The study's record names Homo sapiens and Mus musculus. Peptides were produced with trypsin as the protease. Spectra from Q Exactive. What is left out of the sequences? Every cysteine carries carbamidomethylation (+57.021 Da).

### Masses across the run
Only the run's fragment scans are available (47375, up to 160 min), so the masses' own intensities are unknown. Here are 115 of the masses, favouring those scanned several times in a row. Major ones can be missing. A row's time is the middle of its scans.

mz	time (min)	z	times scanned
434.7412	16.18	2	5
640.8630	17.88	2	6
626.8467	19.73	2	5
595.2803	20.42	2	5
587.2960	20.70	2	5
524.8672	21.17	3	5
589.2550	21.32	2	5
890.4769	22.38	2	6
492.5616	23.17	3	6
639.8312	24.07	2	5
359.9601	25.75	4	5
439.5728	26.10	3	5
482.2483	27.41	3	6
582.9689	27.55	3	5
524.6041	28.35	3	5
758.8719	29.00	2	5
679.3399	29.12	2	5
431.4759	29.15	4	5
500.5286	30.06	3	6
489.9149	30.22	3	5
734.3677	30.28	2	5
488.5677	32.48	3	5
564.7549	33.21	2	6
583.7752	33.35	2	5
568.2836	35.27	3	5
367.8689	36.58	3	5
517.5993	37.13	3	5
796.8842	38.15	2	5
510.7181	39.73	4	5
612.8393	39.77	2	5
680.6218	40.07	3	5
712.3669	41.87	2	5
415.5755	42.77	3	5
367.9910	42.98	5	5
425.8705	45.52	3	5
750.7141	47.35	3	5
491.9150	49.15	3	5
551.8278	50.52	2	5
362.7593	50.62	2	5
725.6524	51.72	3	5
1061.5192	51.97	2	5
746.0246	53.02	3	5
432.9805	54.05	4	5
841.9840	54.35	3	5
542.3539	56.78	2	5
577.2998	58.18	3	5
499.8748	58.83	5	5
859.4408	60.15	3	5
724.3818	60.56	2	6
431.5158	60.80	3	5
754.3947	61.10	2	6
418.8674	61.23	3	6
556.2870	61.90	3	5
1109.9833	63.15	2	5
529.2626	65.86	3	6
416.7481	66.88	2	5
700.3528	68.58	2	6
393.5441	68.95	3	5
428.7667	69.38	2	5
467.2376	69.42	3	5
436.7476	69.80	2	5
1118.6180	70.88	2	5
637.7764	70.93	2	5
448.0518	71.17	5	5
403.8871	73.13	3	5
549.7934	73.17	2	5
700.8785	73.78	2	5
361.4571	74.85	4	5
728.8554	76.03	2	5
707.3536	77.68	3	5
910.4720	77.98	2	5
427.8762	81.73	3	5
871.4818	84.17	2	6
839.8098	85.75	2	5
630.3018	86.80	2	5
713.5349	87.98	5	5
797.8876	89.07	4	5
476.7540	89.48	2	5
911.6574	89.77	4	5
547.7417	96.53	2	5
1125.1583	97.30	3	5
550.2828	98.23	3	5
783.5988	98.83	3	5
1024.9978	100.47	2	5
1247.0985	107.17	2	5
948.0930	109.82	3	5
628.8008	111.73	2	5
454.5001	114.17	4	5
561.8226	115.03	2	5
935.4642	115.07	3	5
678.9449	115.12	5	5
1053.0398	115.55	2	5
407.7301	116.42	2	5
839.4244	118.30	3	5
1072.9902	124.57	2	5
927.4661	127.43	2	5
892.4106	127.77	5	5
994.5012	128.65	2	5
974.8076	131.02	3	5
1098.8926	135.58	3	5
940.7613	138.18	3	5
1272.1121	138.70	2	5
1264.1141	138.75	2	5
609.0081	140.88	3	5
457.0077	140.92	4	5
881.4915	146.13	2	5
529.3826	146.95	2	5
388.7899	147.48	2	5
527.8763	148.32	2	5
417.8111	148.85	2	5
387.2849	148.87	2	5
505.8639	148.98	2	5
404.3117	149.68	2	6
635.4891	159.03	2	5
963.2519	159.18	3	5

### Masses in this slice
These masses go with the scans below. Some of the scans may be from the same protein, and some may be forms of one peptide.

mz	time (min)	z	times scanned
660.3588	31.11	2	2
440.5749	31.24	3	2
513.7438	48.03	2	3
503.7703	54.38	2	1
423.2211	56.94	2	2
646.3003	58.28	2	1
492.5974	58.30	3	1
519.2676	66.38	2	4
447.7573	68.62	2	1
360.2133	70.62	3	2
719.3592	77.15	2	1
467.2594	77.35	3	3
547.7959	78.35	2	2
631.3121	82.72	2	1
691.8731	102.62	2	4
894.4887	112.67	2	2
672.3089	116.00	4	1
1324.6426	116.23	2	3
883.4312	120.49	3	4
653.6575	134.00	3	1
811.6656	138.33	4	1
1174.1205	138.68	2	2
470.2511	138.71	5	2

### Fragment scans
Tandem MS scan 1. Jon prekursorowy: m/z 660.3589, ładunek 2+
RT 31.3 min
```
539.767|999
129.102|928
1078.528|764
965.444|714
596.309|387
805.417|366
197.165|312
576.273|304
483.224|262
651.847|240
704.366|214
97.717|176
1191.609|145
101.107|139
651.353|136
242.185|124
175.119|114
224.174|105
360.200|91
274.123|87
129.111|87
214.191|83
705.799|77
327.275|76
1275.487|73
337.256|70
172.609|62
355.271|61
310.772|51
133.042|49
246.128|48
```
Best candidate: KILCTKSENAR
Posterior probability: 0.99
Protein: Keratin, type I cuticular Ha1 (KRT31, Q15323, Homo sapiens) (or a close relative), a common contaminant
Ions assigned: 101.107: a1 | 133.042: Imm-C(cam) | 175.119: y1 | 214.191: a2 | 224.174: b2-H2O | 242.185: b2 | 246.128: internal LC-CO | 274.123: internal LC | 327.275: a3 | 337.256: b3-H2O | 355.271: b3 | 360.200: y3 | 483.224: y8 2+ | 539.767: y9 2+ | 576.273: y5 | 596.309: y10 2+ | 651.353: precursor-H2O 2+ | 651.847: precursor-NH3 2+ | 704.366: y6 | 805.417: y7 | 965.444: y8 | 1078.528: y9 | 1191.609: y10

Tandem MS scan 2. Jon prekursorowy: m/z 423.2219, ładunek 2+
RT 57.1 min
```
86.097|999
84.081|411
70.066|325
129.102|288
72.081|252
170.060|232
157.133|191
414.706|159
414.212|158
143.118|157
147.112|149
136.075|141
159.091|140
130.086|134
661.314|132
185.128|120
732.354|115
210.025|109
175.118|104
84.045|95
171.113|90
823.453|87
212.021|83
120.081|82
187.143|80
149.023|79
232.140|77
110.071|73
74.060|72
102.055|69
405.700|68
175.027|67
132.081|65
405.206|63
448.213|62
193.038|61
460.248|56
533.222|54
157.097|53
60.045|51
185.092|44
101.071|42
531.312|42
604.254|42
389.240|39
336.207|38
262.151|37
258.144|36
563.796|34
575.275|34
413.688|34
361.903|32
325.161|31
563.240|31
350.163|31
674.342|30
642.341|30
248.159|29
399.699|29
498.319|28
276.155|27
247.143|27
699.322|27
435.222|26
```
Best candidate: LASYLEK plus a sodium ion in place of a proton (+21.982 Da), site not determined
Posterior probability: 0.55
Protein: Keratin, type I cuticular Ha1 (KRT31, Q15323, Homo sapiens) (or a close relative), a common contaminant, if the peptide is right
Ions assigned: 60.045: Imm-S | 84.081: Imm-K-NH3 | 86.097: Imm-L/I | 129.102: y1-H2O | 130.086: y1-NH3 | 136.075: Imm-Y | 147.112: y1 | 157.133: a2 | 185.128: b2 | 414.212: precursor-H2O 2+ | 414.706: precursor-NH3 2+ | 435.222: b4 | 661.314: y5 | 732.354: y6

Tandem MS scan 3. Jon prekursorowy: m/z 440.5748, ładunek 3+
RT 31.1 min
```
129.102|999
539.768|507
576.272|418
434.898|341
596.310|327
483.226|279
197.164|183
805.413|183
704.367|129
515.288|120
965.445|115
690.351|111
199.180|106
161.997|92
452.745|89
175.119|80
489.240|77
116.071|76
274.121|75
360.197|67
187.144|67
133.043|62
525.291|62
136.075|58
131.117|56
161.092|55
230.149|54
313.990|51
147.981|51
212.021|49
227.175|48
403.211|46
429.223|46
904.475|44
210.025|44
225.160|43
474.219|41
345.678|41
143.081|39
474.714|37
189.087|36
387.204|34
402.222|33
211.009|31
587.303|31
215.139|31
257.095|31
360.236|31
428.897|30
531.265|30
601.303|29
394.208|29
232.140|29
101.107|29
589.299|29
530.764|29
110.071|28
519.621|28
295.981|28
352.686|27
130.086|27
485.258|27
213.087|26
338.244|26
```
Same neutral mass as scan 1, at another charge and at about the same time. Shared peaks include scan 1's y3, y5, y6, y7, y8, y8 2+, y9 2+ and y10 2+.
Best candidate: KILCTKSENAR
Posterior probability: 0.99
Protein: Keratin, type I cuticular Ha1 (KRT31, Q15323, Homo sapiens) (or a close relative), a common contaminant
Ions assigned: 101.107: a1 | 133.043: Imm-C(cam) | 175.119: y1 | 199.180: internal IL-CO | 225.160: b2-NH3 | 227.175: internal IL | 230.149: internal TK | 274.121: internal LC | 338.244: b3-NH3 | 352.686: y6 2+ | 360.197: y3 | 387.204: internal ILC | 394.208: y7-H2O 2+ | 403.211: y7 2+ | 434.898: precursor-NH3 3+ | 474.219: y8-H2O 2+ | 474.714: y8-NH3 2+ | 483.226: y8 2+ | 489.240: y4 | 530.764: y9-H2O 2+ | 531.265: y9-H2O 2+ M+1 | 539.768: y9 2+ | 576.272: y5 | 587.303: y10-H2O 2+ | 596.310: y10 2+ | 704.367: y6 | 805.413: y7 | 965.445: y8

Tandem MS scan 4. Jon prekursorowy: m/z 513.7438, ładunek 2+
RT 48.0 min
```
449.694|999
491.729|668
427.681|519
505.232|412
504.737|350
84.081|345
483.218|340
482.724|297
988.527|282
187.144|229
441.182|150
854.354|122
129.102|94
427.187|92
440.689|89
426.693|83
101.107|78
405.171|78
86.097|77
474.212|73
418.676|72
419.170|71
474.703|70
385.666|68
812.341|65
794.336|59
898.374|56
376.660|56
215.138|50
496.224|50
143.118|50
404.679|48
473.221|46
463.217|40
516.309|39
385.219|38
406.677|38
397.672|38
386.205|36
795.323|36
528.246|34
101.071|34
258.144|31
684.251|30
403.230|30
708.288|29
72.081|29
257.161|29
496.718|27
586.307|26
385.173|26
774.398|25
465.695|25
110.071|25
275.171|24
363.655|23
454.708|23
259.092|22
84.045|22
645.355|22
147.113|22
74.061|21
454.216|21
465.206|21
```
Best candidate: TIEELQQK with a calcium ion in place of two protons (+37.947 Da) (unlocalised)
Posterior probability: 0.75
Protein: Keratin, type I cuticular Ha1 (KRT31, Q15323, Homo sapiens) (or a close relative), a common contaminant, if the peptide is right
Ions assigned: 74.061: a1 | 84.045: Imm-E-H2O | 84.081: Imm-K-NH3 | 86.097: Imm-L/I | 101.071: Imm-Q | 101.107: Imm-K | 129.102: y1-H2O | 147.113: y1 | 187.144: a2 | 215.138: b2 | 257.161: y2-H2O | 258.144: y2-NH3 | 275.171: y2 | 385.219: y3-H2O | 386.205: y3-NH3 | 397.672: y6-H2O 2+ | 403.230: y3 | 406.677: y6 2+ | 454.216: y7-H2O 2+ | 454.708: y7-NH3 2+ | 463.217: y7 2+ | 504.737: precursor-H2O 2+ | 505.232: precursor-NH3 2+ | 516.309: y4 | 794.336: y6-H2O | 795.323: y6-NH3 | 812.341: y6

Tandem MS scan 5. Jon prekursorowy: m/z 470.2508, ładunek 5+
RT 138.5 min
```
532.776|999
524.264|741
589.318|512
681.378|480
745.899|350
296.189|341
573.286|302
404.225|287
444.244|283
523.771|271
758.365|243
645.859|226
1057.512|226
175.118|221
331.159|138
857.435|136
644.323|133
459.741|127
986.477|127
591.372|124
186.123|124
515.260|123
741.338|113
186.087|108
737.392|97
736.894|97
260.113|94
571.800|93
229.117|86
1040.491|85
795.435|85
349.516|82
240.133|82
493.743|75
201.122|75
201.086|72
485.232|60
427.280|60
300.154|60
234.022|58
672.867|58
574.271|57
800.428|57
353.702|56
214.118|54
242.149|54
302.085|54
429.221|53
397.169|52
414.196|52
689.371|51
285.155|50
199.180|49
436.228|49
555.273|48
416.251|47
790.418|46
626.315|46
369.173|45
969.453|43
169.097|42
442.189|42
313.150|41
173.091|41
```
Best candidate: KSDLEANVEALIQETDFLRR
Posterior probability: 0.99
Ions assigned: 173.091: internal EA-CO | 175.118: y1 | 186.087: internal AN | 186.123: internal NV-CO | 201.086: internal EA | 201.122: internal DL-CO | 214.118: internal NV | 229.117: internal DL | 242.149: internal IQ | 285.155: internal ANV | 296.189: y4 2+ | 300.154: internal VEA | 313.150: b3-H2O | 331.159: b3 | 353.702: y5 2+ | 404.225: y6 2+ | 414.196: internal EANV | 416.251: a4 | 427.280: y3-NH3 | 429.221: b8 2+ | 444.244: b4 | 459.741: y7-H2O 2+ | 485.232: b9-NH3 2+ | 493.743: b9 2+ | 523.771: y8-H2O 2+ | 524.264: y8-NH3 2+ | 532.776: y8 2+ | 555.273: b5-H2O | 573.286: b5 | 589.318: y9 2+ | 591.372: y4 | 626.315: b6-H2O | 644.323: b6 | 645.859: y10 2+ | 672.867: y11-NH3 2+ | 681.378: y11 2+ | 689.371: y5-NH3 | 736.894: y12-H2O 2+ | 737.392: y12-NH3 2+ | 741.338: b7-NH3 | 745.899: y12 2+ | 758.365: b7 | 790.418: y6-NH3 | 795.435: y13 2+ | 857.435: b8 | 969.453: b9-NH3 | 986.477: b9 | 1040.491: b10-NH3 | 1057.512: b10

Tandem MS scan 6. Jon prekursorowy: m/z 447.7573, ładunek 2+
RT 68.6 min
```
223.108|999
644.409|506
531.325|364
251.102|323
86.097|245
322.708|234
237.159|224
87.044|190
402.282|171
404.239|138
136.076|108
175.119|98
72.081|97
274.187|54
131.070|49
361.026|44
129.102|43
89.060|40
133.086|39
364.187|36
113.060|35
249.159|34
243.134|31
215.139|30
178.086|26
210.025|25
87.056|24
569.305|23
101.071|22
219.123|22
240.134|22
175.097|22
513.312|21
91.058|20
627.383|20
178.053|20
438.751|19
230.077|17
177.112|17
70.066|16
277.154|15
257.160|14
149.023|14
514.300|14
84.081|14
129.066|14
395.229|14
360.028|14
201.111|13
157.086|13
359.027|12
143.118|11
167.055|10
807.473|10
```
Best candidate: SYLEKVR
Posterior probability: 0.95
Protein: Keratin, type I cuticular Ha1 (KRT31, Q15323, Homo sapiens) (or a close relative), a common contaminant
Ions assigned: 72.081: Imm-V | 84.081: Imm-K-NH3 | 86.097: Imm-L/I | 136.076: Imm-Y | 175.119: y1 | 215.139: internal LE-CO | 223.108: a2 | 243.134: internal LE | 249.159: internal YL-CO | 251.102: b2 | 257.160: y2-NH3 | 274.187: y2 | 277.154: internal YL | 322.708: y5 2+ | 364.187: b3 | 402.282: y3 | 404.239: y6 2+ | 438.751: precursor-H2O 2+ | 513.312: y4-H2O | 514.300: y4-NH3 | 531.325: y4 | 627.383: y5-NH3 | 644.409: y5 | 807.473: y6

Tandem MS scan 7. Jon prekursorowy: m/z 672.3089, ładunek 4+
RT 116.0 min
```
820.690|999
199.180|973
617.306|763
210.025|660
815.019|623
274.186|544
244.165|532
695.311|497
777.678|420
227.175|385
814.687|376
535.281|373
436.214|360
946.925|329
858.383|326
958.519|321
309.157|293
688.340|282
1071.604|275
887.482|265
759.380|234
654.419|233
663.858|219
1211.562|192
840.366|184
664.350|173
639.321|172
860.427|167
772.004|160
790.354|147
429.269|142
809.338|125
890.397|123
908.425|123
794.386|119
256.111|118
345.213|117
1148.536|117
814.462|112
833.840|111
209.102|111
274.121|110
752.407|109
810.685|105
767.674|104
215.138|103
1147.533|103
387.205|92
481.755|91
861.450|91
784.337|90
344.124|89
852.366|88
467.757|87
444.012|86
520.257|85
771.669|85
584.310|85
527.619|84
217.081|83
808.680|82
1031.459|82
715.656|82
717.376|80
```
Best candidate: no reliable match

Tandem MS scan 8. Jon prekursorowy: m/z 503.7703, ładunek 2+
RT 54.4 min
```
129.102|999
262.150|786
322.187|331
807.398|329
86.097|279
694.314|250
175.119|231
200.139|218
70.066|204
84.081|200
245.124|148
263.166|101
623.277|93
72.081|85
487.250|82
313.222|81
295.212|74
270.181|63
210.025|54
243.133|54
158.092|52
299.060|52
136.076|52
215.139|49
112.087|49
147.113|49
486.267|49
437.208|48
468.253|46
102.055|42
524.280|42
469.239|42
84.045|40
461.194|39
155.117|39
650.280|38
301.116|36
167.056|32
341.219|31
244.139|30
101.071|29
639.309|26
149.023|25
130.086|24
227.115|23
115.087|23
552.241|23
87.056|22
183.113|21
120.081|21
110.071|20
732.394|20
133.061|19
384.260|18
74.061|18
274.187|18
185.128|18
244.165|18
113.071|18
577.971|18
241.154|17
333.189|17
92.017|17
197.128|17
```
Best candidate: AKLAADDFR
Posterior probability: 0.99
Protein: Keratin, type I cuticular Ha1 (KRT31, Q15323, Homo sapiens) (or a close relative), a common contaminant
Ions assigned: 84.081: Imm-K-NH3 | 86.097: Imm-L/I | 112.087: Imm-R-NH3 | 120.081: Imm-F | 158.092: y1-NH3 | 175.119: y1 | 183.113: b2-NH3 | 200.139: b2 | 295.212: b3-H2O | 313.222: b3 | 322.187: y2 | 384.260: b4 | 468.253: y8 2+ | 552.241: y4 | 623.277: y5 | 694.314: y6 | 807.398: y7

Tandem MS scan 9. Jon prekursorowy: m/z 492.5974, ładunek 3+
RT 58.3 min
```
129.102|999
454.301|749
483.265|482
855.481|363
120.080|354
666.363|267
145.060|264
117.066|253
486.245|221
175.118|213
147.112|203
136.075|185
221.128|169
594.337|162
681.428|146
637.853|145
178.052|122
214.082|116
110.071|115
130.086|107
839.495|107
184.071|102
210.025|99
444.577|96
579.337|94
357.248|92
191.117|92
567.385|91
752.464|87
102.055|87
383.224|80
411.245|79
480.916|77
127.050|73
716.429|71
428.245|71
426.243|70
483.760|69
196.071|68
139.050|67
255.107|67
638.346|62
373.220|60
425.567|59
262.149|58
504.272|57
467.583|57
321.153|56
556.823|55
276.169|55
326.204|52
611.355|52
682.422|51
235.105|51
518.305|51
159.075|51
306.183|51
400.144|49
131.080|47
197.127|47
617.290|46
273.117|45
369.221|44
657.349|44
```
Best candidate: GSGSGFKPFKGGPPR
Posterior probability: 0.99
Protein: SAFB-like transcription modulator (SLTM, Q9NWH9, Homo sapiens)
Ions assigned: 117.066: a2 | 120.080: Imm-F | 127.050: b2-H2O | 145.060: b2 | 175.118: y1 | 184.071: b3-H2O | 306.183: y6 2+ | 369.221: y3 | 373.220: internal FKP | 425.567: y12 3+ | 426.243: y4 | 428.245: y8 2+ | 444.577: y13 3+ | 483.265: y5 | 594.337: y11 2+ | 611.355: y6 | 637.853: y12 2+ | 666.363: y13 2+ | 855.481: y8

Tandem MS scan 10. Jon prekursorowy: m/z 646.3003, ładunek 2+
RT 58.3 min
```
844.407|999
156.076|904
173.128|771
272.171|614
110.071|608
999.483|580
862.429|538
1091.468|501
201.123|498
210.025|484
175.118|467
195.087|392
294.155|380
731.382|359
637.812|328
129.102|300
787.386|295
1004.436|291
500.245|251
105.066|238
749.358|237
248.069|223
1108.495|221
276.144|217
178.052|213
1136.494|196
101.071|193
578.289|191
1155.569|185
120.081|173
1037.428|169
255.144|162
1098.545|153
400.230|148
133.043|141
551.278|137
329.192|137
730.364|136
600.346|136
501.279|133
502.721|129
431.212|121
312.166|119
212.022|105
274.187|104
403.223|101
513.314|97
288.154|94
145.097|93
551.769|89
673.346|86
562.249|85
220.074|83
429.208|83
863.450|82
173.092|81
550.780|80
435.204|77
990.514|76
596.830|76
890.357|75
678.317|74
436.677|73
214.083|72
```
Best candidate: SLSCGGGCLQPR
Posterior probability: 0.99
Ions assigned: 101.071: Imm-Q | 133.043: Imm-C(cam) | 173.128: a2 | 175.118: y1 | 201.123: b2 | 255.144: y2-NH3 | 272.171: y2 | 288.154: b3 | 400.230: y3 | 502.721: y9 2+ | 513.314: y4 | 673.346: y5 | 730.364: y6 | 787.386: y7 | 844.407: y8 | 1004.436: y9 | 1091.468: y10

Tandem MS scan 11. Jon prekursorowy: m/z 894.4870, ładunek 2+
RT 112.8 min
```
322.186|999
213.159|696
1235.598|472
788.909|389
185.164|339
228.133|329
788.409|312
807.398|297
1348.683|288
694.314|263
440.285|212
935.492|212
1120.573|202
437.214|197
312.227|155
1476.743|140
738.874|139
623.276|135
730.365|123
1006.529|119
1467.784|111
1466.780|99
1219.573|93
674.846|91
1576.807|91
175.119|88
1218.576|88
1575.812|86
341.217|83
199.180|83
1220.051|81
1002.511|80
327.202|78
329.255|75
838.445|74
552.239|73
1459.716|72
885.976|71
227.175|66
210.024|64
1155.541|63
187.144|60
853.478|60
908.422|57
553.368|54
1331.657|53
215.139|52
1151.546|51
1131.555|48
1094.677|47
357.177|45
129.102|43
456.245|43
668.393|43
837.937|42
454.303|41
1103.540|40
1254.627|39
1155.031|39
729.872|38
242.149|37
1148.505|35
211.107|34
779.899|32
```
Relative to scan 8, this peptide measures about 781.43 Da heavier. Recurring here: that scan's y1, y2, y4, y5, y6 and y7.
Best candidate: LVVQIDNAKLAADDFR
Posterior probability: 0.99
Protein: Keratin, type I cuticular Ha1 (KRT31, Q15323, Homo sapiens) (or a close relative), a common contaminant
Ions assigned: 175.119: y1 | 185.164: a2 | 213.159: b2 | 228.133: internal VQ | 242.149: internal QI | 312.227: b3 | 322.186: y2 | 327.202: internal VVQ | 341.217: internal VQI | 357.177: internal QID | 437.214: y3 | 440.285: b4 | 456.245: internal VQID | 552.239: y4 | 553.368: b5 | 623.276: y5 | 668.393: b6 | 674.846: y12 2+ | 694.314: y6 | 729.872: y13-H2O 2+ | 730.365: y13-NH3 2+ | 738.874: y13 2+ | 779.899: y14-NH3 2+ | 788.409: y14 2+ | 788.909: y14 2+ M+1 | 807.398: y7 | 837.937: y15 2+ | 838.445: y15 2+ M+1 | 853.478: b8 | 885.976: precursor-NH3 2+ | 935.492: y8 | 1006.529: y9 | 1103.540: y10-NH3 | 1120.573: y10 | 1218.576: y11-NH3 | 1219.573: y11-NH3 M+1 | 1235.598: y11 | 1331.657: y12-NH3 | 1348.683: y12 | 1459.716: y13-NH3 | 1466.780: b14 | 1467.784: b14 M+1 | 1476.743: y13 | 1575.812: y14 | 1576.807: y14 M+1

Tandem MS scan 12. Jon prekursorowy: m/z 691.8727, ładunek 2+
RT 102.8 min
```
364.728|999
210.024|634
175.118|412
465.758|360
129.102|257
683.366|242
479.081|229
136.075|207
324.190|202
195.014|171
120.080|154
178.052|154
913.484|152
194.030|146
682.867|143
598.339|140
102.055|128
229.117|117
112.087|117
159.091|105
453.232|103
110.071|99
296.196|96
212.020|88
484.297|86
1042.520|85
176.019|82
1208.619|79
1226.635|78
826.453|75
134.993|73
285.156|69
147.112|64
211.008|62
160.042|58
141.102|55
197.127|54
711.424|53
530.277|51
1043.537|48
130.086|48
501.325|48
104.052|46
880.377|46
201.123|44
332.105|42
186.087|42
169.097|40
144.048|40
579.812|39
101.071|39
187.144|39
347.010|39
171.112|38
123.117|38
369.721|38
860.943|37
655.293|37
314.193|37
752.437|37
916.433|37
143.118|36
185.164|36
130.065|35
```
Best candidate: [Gln->pyro-Glu]-QLVESDINGLRR
Posterior probability: 0.50
Other possibilities: [Gln->pyro-Glu]-QLVESDLNGLRR [0.50]
The I/L forms fit the peaks equally well.
Protein: Keratin, type I cuticular Ha1 (KRT31, Q15323, Homo sapiens) (or a close relative), a common contaminant
Ions assigned (top candidate): 101.071: Imm-Q | 102.055: Imm-E | 112.087: Imm-R-NH3 | 143.118: internal GL-CO | 171.112: internal GL | 175.118: y1 | 197.127: a2 | 201.123: internal VE-CO | 229.117: internal VE | 285.156: internal ING | 296.196: a3 | 314.193: y2-NH3 | 324.190: b3 | 332.105: internal ESD | 364.728: y6 2+ | 453.232: b4 | 465.758: y8 2+ | 484.297: y4-NH3 | 501.325: y4 | 530.277: y9 2+ | 579.812: y10 2+ | 598.339: y5-NH3 | 655.293: b6 | 682.867: precursor-H2O 2+ | 711.424: y6-NH3 | 826.453: y7-NH3 | 913.484: y8-NH3 | 1042.520: y9-NH3 | 1208.619: b11

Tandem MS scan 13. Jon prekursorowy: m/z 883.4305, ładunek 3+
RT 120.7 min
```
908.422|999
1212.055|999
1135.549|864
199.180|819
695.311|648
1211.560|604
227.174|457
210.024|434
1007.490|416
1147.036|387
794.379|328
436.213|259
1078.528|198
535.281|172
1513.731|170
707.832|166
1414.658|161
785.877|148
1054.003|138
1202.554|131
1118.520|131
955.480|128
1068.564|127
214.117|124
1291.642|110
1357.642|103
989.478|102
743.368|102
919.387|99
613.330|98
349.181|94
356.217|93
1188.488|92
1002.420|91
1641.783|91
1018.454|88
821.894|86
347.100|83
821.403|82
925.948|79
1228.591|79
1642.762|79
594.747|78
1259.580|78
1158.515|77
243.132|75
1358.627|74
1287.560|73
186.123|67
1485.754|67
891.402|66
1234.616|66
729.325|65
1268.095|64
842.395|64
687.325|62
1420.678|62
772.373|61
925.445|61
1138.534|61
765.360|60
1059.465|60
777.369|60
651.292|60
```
Best candidate: LLEGEEQRLCEGVGAVNVCVSSSR
Posterior probability: 0.99
Ions assigned: 186.123: internal VN-CO | 199.180: a2 | 214.117: internal VN | 227.174: b2 | 243.132: internal LE | 347.100: internal CEG | 349.181: y3 | 356.217: b3 | 436.213: y4 | 535.281: y5 | 695.311: y6 | 707.832: b12 2+ | 785.877: b14 2+ | 794.379: y7 | 821.403: b15 2+ | 891.402: y8-NH3 | 908.422: y8 | 925.445: y17 2+ | 925.948: y17 2+ M+1 | 955.480: b8 | 989.478: y18 2+ | 1007.490: y9 | 1054.003: y19 2+ | 1068.564: b9 | 1078.528: y10 | 1118.520: y20 2+ | 1135.549: y11 | 1147.036: y21 2+ | 1202.554: y22-H2O 2+ | 1211.560: y22 2+ | 1212.055: y22 2+ M+1 | 1228.591: b10 | 1234.616: y12 | 1259.580: y23-NH3 2+ | 1268.095: y23 2+ | 1291.642: y13 | 1357.642: b11 | 1414.658: b12 | 1420.678: y14 | 1513.731: b13 | 1641.783: b15

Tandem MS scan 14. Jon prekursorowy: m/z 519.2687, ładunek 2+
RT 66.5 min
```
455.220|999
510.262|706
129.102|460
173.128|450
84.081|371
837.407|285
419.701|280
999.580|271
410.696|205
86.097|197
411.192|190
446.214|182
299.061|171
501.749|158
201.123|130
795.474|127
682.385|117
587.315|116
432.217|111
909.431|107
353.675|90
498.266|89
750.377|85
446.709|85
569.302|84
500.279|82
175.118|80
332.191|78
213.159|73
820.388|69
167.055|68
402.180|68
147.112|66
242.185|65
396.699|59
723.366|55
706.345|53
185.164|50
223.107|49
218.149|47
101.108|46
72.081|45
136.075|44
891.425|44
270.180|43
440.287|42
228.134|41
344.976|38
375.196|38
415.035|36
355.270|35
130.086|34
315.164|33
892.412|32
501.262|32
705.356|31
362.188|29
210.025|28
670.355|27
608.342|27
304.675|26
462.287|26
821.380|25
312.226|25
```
Against scan 11, this peptide measures about 750.44 Da lighter. The peaks in common include scan 11's b2, b3 and b4.
Best candidate: LVVQIDNAK, carrying a calcium ion in place of two protons (+37.947 Da) at an undetermined site
Posterior probability: 0.70
Other possibilities: SLSYSPVER [0.10]
More than one sequence is compatible with the scan.
Protein: Keratin, type I cuticular Ha1 (KRT31, Q15323, Homo sapiens) (or a close relative), a common contaminant, if the peptide is right
Ions assigned (top candidate): 72.081: Imm-V | 84.081: Imm-K-NH3 | 86.097: Imm-L/I | 101.108: Imm-K | 129.102: y1-H2O | 130.086: y1-NH3 | 147.112: y1 | 185.164: a2 | 201.123: y2-NH3 | 213.159: b2 | 218.149: y2 | 312.226: b3 | 315.164: y3-NH3 | 332.191: y3 | 440.287: b4 | 510.262: precursor-H2O 2+ | 706.345: b6 | 820.388: b7 | 891.425: b8

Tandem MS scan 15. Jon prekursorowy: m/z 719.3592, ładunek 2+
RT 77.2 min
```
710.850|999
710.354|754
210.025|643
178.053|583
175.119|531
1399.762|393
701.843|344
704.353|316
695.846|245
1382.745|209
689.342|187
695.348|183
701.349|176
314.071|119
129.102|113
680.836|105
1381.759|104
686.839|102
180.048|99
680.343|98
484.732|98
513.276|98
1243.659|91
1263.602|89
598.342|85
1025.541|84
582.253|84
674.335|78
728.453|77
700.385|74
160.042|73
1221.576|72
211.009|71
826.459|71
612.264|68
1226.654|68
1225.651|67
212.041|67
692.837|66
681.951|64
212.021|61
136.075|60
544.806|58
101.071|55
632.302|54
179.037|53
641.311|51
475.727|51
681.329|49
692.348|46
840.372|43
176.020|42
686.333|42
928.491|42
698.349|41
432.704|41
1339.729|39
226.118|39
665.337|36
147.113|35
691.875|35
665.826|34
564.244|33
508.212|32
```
Best candidate: unidentified

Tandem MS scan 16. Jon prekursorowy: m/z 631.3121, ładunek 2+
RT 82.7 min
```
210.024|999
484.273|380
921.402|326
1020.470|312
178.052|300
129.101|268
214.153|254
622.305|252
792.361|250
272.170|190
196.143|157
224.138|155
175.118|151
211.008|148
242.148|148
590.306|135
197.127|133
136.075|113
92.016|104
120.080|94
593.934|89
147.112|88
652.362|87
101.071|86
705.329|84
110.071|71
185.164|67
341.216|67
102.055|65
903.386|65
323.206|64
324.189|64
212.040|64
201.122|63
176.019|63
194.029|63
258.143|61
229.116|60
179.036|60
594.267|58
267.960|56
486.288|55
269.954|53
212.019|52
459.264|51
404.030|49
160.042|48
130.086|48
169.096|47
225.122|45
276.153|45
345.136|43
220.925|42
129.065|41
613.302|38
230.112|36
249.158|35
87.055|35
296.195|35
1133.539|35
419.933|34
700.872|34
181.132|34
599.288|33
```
Best candidate: QLVESDMNGLR
Posterior probability: 0.99
Ions assigned: 87.055: Imm-N | 101.071: a1 | 102.055: Imm-E | 175.118: y1 | 214.153: a2 | 224.138: b2-H2O | 225.122: b2-NH3 | 242.148: b2 | 323.206: b3-H2O | 324.189: b3-NH3 | 341.216: b3 | 459.264: y4 | 590.306: y5 | 622.305: precursor-H2O 2+ | 705.329: y6 | 792.361: y7 | 903.386: y8-H2O | 921.402: y8 | 1020.470: y9

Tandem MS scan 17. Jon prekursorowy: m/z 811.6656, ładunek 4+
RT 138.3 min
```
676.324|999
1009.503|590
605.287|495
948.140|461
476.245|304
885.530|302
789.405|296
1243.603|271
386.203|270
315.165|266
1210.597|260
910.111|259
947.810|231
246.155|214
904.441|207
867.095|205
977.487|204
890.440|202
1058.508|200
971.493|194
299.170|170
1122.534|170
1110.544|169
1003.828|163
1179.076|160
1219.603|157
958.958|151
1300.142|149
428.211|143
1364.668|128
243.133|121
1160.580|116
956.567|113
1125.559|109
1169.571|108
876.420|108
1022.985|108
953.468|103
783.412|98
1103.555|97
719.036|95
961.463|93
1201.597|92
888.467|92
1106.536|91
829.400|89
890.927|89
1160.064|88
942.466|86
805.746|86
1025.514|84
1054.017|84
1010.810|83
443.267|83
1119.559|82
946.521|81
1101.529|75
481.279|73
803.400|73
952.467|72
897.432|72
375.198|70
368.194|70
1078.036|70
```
Best candidate: TVNALEIELQAQHSMRNSLESTLAETEAR selected as M+2
Posterior probability: 0.85
Protein: Keratin, type I cuticular Ha6 (KRT36, O76013, Homo sapiens) (or a close relative), a common contaminant
Ions assigned: 246.155: y2 | 299.170: internal NAL | 315.165: b3 | 368.194: b4-H2O | 375.198: y3 | 386.203: b4 | 428.211: internal NALE | 476.245: y4 | 481.279: b5-H2O | 605.287: y5 | 676.324: y6 | 789.405: y7 | 977.487: y9 | 1106.536: y10 | 1201.597: y11-H2O | 1219.603: y11

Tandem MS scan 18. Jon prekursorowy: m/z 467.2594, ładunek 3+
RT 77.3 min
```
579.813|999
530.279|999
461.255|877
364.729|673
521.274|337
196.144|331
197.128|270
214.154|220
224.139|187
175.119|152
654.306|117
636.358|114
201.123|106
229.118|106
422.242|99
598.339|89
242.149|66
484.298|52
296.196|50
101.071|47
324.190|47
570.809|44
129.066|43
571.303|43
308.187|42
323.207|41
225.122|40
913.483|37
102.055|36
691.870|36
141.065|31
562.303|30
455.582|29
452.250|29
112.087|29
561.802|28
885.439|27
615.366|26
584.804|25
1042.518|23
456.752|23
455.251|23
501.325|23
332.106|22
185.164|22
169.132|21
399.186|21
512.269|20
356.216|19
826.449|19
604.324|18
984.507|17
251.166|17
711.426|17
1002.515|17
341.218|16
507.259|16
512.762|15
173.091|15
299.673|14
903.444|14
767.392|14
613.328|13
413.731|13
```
Best candidate: QLVESDINGLRR
Posterior probability: 0.50
Other possibilities: QLVESDLNGLRR [0.50]
The I/L forms fit the peaks equally well.
Protein: Keratin, type I cuticular Ha1 (KRT31, Q15323, Homo sapiens) (or a close relative), a common contaminant
Ions assigned (top candidate): 101.071: a1 | 102.055: Imm-E | 112.087: Imm-R-NH3 | 175.119: y1 | 201.123: internal VE-CO | 214.154: a2 | 224.139: b2-H2O | 225.122: b2-NH3 | 229.118: internal VE | 242.149: b2 | 251.166: y4 2+ | 299.673: y5-NH3 2+ | 308.187: y5 2+ | 323.207: b3-H2O | 324.190: b3-NH3 | 332.106: internal ESD | 341.218: b3 | 356.216: y6-NH3 2+ | 364.729: y6 2+ | 413.731: y7-NH3 2+ | 422.242: y7 2+ | 452.250: b4-H2O | 456.752: y8-H2O 2+ | 461.255: precursor-H2O 3+ | 484.298: y4-NH3 | 501.325: y4 | 521.274: y9-H2O 2+ | 530.279: y9 2+ | 570.809: y10-H2O 2+ | 571.303: y10-NH3 2+ | 579.813: y10 2+ | 598.339: y5-NH3 | 604.324: b11-H2O 2+ | 613.328: b11 2+ | 615.366: y5 | 636.358: y11 2+ | 654.306: b6-H2O | 711.426: y6-NH3 | 767.392: b7-H2O | 826.449: y7-NH3 | 913.483: y8-NH3 | 1042.518: y9-NH3

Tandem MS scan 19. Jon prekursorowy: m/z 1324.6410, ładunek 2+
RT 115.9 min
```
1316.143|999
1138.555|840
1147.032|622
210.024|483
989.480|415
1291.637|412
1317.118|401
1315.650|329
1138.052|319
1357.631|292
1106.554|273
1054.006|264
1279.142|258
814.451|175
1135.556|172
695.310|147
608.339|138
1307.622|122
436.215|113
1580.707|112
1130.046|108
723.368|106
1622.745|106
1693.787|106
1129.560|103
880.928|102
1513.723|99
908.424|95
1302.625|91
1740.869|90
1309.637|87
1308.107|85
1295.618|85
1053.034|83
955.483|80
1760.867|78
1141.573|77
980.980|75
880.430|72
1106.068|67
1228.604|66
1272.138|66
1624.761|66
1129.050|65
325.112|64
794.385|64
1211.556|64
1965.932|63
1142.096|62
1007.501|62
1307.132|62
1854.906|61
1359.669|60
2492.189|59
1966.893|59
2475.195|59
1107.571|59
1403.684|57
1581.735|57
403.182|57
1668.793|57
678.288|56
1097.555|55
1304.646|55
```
The same neutral mass as scan 13, in a different charge state, but 5 min earlier. The peaks in common include scan 13's y8, y9, y11, y13, y18 2+, y19 2+, y21 2+ and y22 2+.
Best candidate: LLEGEEQRLCEGVGAVNVCVSSSR
Posterior probability: 0.99
Ions assigned: 436.215: y4 | 678.288: y6-NH3 | 695.310: y6 | 794.385: y7 | 908.424: y8 | 955.483: b8 | 980.980: y18-NH3 2+ | 989.480: y18 2+ | 1007.501: y9 | 1054.006: y19 2+ | 1135.556: y11 | 1138.052: y21-H2O 2+ | 1138.555: y21-H2O 2+ M+1 | 1147.032: y21 2+ | 1211.556: y22 2+ | 1228.604: b10 | 1291.637: y13 | 1315.650: precursor-H2O 2+ | 1316.143: precursor-NH3 2+ | 1357.631: b11 | 1403.684: y14-NH3 | 1513.723: b13 | 1580.707: y15 | 1624.761: b15-NH3 | 1693.787: y16 | 1740.869: b16 | 1854.906: b17

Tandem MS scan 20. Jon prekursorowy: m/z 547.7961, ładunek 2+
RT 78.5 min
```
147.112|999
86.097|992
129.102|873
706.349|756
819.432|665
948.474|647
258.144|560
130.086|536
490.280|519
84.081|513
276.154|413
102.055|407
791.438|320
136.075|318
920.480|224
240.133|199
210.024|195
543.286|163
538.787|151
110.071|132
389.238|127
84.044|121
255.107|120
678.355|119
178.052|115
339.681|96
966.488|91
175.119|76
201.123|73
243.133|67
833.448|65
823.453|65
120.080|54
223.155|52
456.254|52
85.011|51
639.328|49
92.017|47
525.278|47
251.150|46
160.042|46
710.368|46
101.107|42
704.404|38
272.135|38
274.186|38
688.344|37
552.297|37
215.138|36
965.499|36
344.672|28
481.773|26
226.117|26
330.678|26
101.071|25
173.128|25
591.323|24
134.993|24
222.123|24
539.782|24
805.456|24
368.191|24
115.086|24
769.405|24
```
Best candidate: DRLASYLEK
Posterior probability: 0.99
Protein: Keratin, type I cuticular Ha1 (KRT31, Q15323, Homo sapiens) (or a close relative), a common contaminant
Ions assigned: 84.044: Imm-E-H2O | 84.081: Imm-K-NH3 | 86.097: Imm-L/I | 101.107: Imm-K | 102.055: Imm-E | 129.102: y1-H2O | 130.086: y1-NH3 | 136.075: Imm-Y | 147.112: y1 | 215.138: internal LE-CO | 243.133: internal LE | 255.107: b2-NH3 | 258.144: y2-H2O | 272.135: b2 | 276.154: y2 | 344.672: b6-H2O 2+ | 368.191: b3-NH3 | 389.238: y3 | 456.254: b4 | 490.280: y8 2+ | 525.278: b5-H2O | 538.787: precursor-H2O 2+ | 543.286: b5 | 552.297: y4 | 639.328: y5 | 678.355: a6 | 688.344: b6-H2O | 706.349: b6 | 710.368: y6 | 791.438: a7 | 819.432: b7 | 823.453: y7 | 920.480: a8 | 948.474: b8

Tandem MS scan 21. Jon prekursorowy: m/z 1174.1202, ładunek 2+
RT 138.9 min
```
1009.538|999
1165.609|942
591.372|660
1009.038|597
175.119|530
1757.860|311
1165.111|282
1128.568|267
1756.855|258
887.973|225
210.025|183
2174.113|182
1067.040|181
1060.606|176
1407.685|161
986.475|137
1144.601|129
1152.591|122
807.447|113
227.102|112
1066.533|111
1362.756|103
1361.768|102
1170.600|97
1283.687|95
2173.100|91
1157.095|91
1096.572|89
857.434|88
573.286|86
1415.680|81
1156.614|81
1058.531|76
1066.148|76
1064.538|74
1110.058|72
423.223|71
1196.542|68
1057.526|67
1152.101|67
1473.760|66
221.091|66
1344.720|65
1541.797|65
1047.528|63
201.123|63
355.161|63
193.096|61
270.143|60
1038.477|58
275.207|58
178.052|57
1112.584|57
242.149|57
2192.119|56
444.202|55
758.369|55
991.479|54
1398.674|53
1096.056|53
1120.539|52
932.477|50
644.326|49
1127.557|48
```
Same neutral mass as scan 5, in a different charge state and at about the same time. Shared peaks include that scan's b5, b6, b7, b8, b9, b10, y1 and y4.
Best candidate: KSDLEANVEALIQETDFLRR
Posterior probability: 0.99
Ions assigned: 175.119: y1 | 242.149: internal IQ | 573.286: b5 | 591.372: y4 | 644.326: b6 | 758.369: b7 | 807.447: y6 | 857.434: b8 | 887.973: y15 2+ | 986.475: b9 | 1009.038: y17 2+ | 1009.538: y17 2+ M+1 | 1047.528: y8-NH3 | 1057.526: b10 | 1058.531: b10 M+1 | 1064.538: y8 | 1110.058: y19 2+ | 1152.591: b11-H2O | 1165.111: precursor-H2O 2+ | 1165.609: precursor-NH3 2+ | 1170.600: b11 | 1283.687: b12 | 1344.720: y11-NH3 | 1361.768: y11 | 1473.760: y12-NH3 | 1756.855: b16 | 1757.860: b16 M+1 | 2173.100: b19 | 2174.113: b19 M+1

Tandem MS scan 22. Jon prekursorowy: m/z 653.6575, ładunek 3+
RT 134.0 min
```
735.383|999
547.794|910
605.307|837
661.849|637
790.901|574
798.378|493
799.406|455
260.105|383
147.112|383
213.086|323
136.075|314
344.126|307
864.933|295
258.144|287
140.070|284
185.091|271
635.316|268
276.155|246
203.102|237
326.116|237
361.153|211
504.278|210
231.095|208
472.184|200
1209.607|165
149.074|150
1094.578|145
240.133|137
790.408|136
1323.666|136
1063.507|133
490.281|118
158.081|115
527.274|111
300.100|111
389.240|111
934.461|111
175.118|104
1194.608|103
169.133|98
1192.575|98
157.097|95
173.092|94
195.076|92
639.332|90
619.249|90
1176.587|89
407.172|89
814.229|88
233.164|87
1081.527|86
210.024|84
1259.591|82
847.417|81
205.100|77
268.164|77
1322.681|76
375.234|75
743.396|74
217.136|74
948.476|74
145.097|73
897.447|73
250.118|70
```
Compared with scan 20, the neutral mass is about 864.37 Da heavier. Shared peaks include that scan's y1, y2, y3, y5 and y8 2+.
Best candidate: ETMQFLN[Deamidated]DRLASYLEK
Posterior probability: 0.99
Protein: Keratin, type I cuticular Ha1 (KRT31, Q15323, Homo sapiens) (or a close relative), a common contaminant
Ions assigned: 136.075: Imm-Y | 147.112: y1 | 203.102: a2 | 213.086: b2-H2O | 231.095: b2 | 258.144: y2-H2O | 260.105: internal MQ | 276.155: y2 | 344.126: b3-H2O | 361.153: internal TMQ | 389.240: y3 | 407.172: internal MQF | 472.184: b4-H2O | 490.281: y8 2+ | 547.794: y9 2+ | 605.307: y10 2+ | 619.249: b5-H2O | 639.332: y5 | 661.849: y11 2+ | 735.383: y12 2+ | 790.408: y13-H2O 2+ | 790.901: y13-NH3 2+ | 799.406: y13 2+ | 864.933: y14 2+ | 1094.578: y9 | 1192.575: y10-NH3 | 1209.607: y10 | 1322.681: y11

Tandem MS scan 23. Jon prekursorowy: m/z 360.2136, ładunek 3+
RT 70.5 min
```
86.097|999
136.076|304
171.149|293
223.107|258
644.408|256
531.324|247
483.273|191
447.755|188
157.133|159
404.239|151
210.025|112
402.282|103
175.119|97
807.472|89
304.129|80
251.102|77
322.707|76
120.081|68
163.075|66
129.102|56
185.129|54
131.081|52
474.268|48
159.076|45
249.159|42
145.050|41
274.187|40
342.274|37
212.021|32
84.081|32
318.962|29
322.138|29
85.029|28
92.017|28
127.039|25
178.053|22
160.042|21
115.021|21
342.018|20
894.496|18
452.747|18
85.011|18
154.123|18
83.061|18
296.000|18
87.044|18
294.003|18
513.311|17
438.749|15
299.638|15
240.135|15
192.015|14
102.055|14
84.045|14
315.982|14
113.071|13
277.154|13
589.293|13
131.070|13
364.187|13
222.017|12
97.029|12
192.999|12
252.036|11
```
Relative to scan 6, this peptide measures about 184.12 Da heavier. Recurring here: that scan's y1, y2, y3, y4, y5, y5 2+, y6 and y6 2+.
Best candidate: LASYLEKVR
Posterior probability: 0.99
Protein: Keratin, type I cuticular Ha1 (KRT31, Q15323, Homo sapiens) (or a close relative), a common contaminant
Ions assigned: 84.045: Imm-E-H2O | 84.081: Imm-K-NH3 | 86.097: Imm-L/I | 102.055: Imm-E | 131.081: internal AS-CO | 136.076: Imm-Y | 157.133: a2 | 159.076: internal AS | 175.119: y1 | 185.129: b2 | 223.107: internal SY-CO | 249.159: internal YL-CO | 251.102: internal SY | 274.187: y2 | 277.154: internal YL | 304.129: internal ASY-H2O | 322.138: internal ASY | 322.707: y5 2+ | 364.187: internal SYL | 402.282: y3 | 404.239: y6 2+ | 438.749: y7-H2O 2+ | 447.755: y7 2+ | 474.268: y8-H2O 2+ | 483.273: y8 2+ | 513.311: y4-H2O | 531.324: y4 | 644.408: y5 | 807.472: y6 | 894.496: y7

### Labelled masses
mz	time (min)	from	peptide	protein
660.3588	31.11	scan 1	KILCTKSENAR	KRT31 of Homo sapiens (or a close relative), a contaminant
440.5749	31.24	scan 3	KILCTKSENAR	KRT31 of Homo sapiens (or a close relative), a contaminant
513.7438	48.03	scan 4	TIEELQQK and a calcium ion in place of two protons (+37.947 Da), position not fixed by the fragments (uncertain)	KRT31 of Homo sapiens (or a close relative), a contaminant, if the peptide is right
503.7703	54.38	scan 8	AKLAADDFR	KRT31 of Homo sapiens (or a close relative), a contaminant
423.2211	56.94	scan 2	LASYLEK and a sodium ion in place of a proton (+21.982 Da), position not fixed by the fragments (uncertain)	KRT31 of Homo sapiens (or a close relative), a contaminant, if the peptide is right
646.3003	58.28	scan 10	SLSCGGGCLQPR	-
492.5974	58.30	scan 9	GSGSGFKPFKGGPPR	SLTM
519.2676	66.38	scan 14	LVVQIDNAK + a calcium ion in place of two protons (+37.947 Da) (site open) (uncertain)	KRT31 of Homo sapiens (or a close relative), a contaminant, if the peptide is right
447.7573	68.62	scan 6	SYLEKVR	KRT31 of Homo sapiens (or a close relative), a contaminant
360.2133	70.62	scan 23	LASYLEKVR	KRT31 of Homo sapiens (or a close relative), a contaminant
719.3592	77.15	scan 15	unassigned	-
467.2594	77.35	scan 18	QLVESDINGLRR (I or L uncertain)	KRT31 of Homo sapiens (or a close relative), a contaminant
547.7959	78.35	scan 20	DRLASYLEK	KRT31 of Homo sapiens (or a close relative), a contaminant
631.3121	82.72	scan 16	QLVESDMNGLR	-
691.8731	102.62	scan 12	[Gln->pyro-Glu]-QLVESDINGLRR (I or L uncertain)	KRT31 of Homo sapiens (or a close relative), a contaminant
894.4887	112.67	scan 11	LVVQIDNAKLAADDFR	KRT31 of Homo sapiens (or a close relative), a contaminant
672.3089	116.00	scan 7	unassigned	-
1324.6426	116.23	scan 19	LLEGEEQRLCEGVGAVNVCVSSSR	-
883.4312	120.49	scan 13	LLEGEEQRLCEGVGAVNVCVSSSR	-
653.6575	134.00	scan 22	ETMQFLN[Deamidated]DRLASYLEK	KRT31 of Homo sapiens (or a close relative), a contaminant
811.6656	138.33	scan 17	TVNALEIELQAQHSMRNSLESTLAETEAR selected as M+2	KRT36 of Homo sapiens (or a close relative), a contaminant
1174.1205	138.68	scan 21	KSDLEANVEALIQETDFLRR	-
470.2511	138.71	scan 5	KSDLEANVEALIQETDFLRR	-

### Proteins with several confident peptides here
- Scans 1, 3, 6, 8, 11, 12, 18, 20, 22 and 23: 8 peptides of Keratin, type I cuticular Ha1 (KRT31, Q15323, Homo sapiens), a common contaminant. These scans cover residues 58-75, 116-142 and 153-164 of its 416 residues. 7 of the peptides could also come from a close relative. Scans 2, 4 and 14 may belong here too.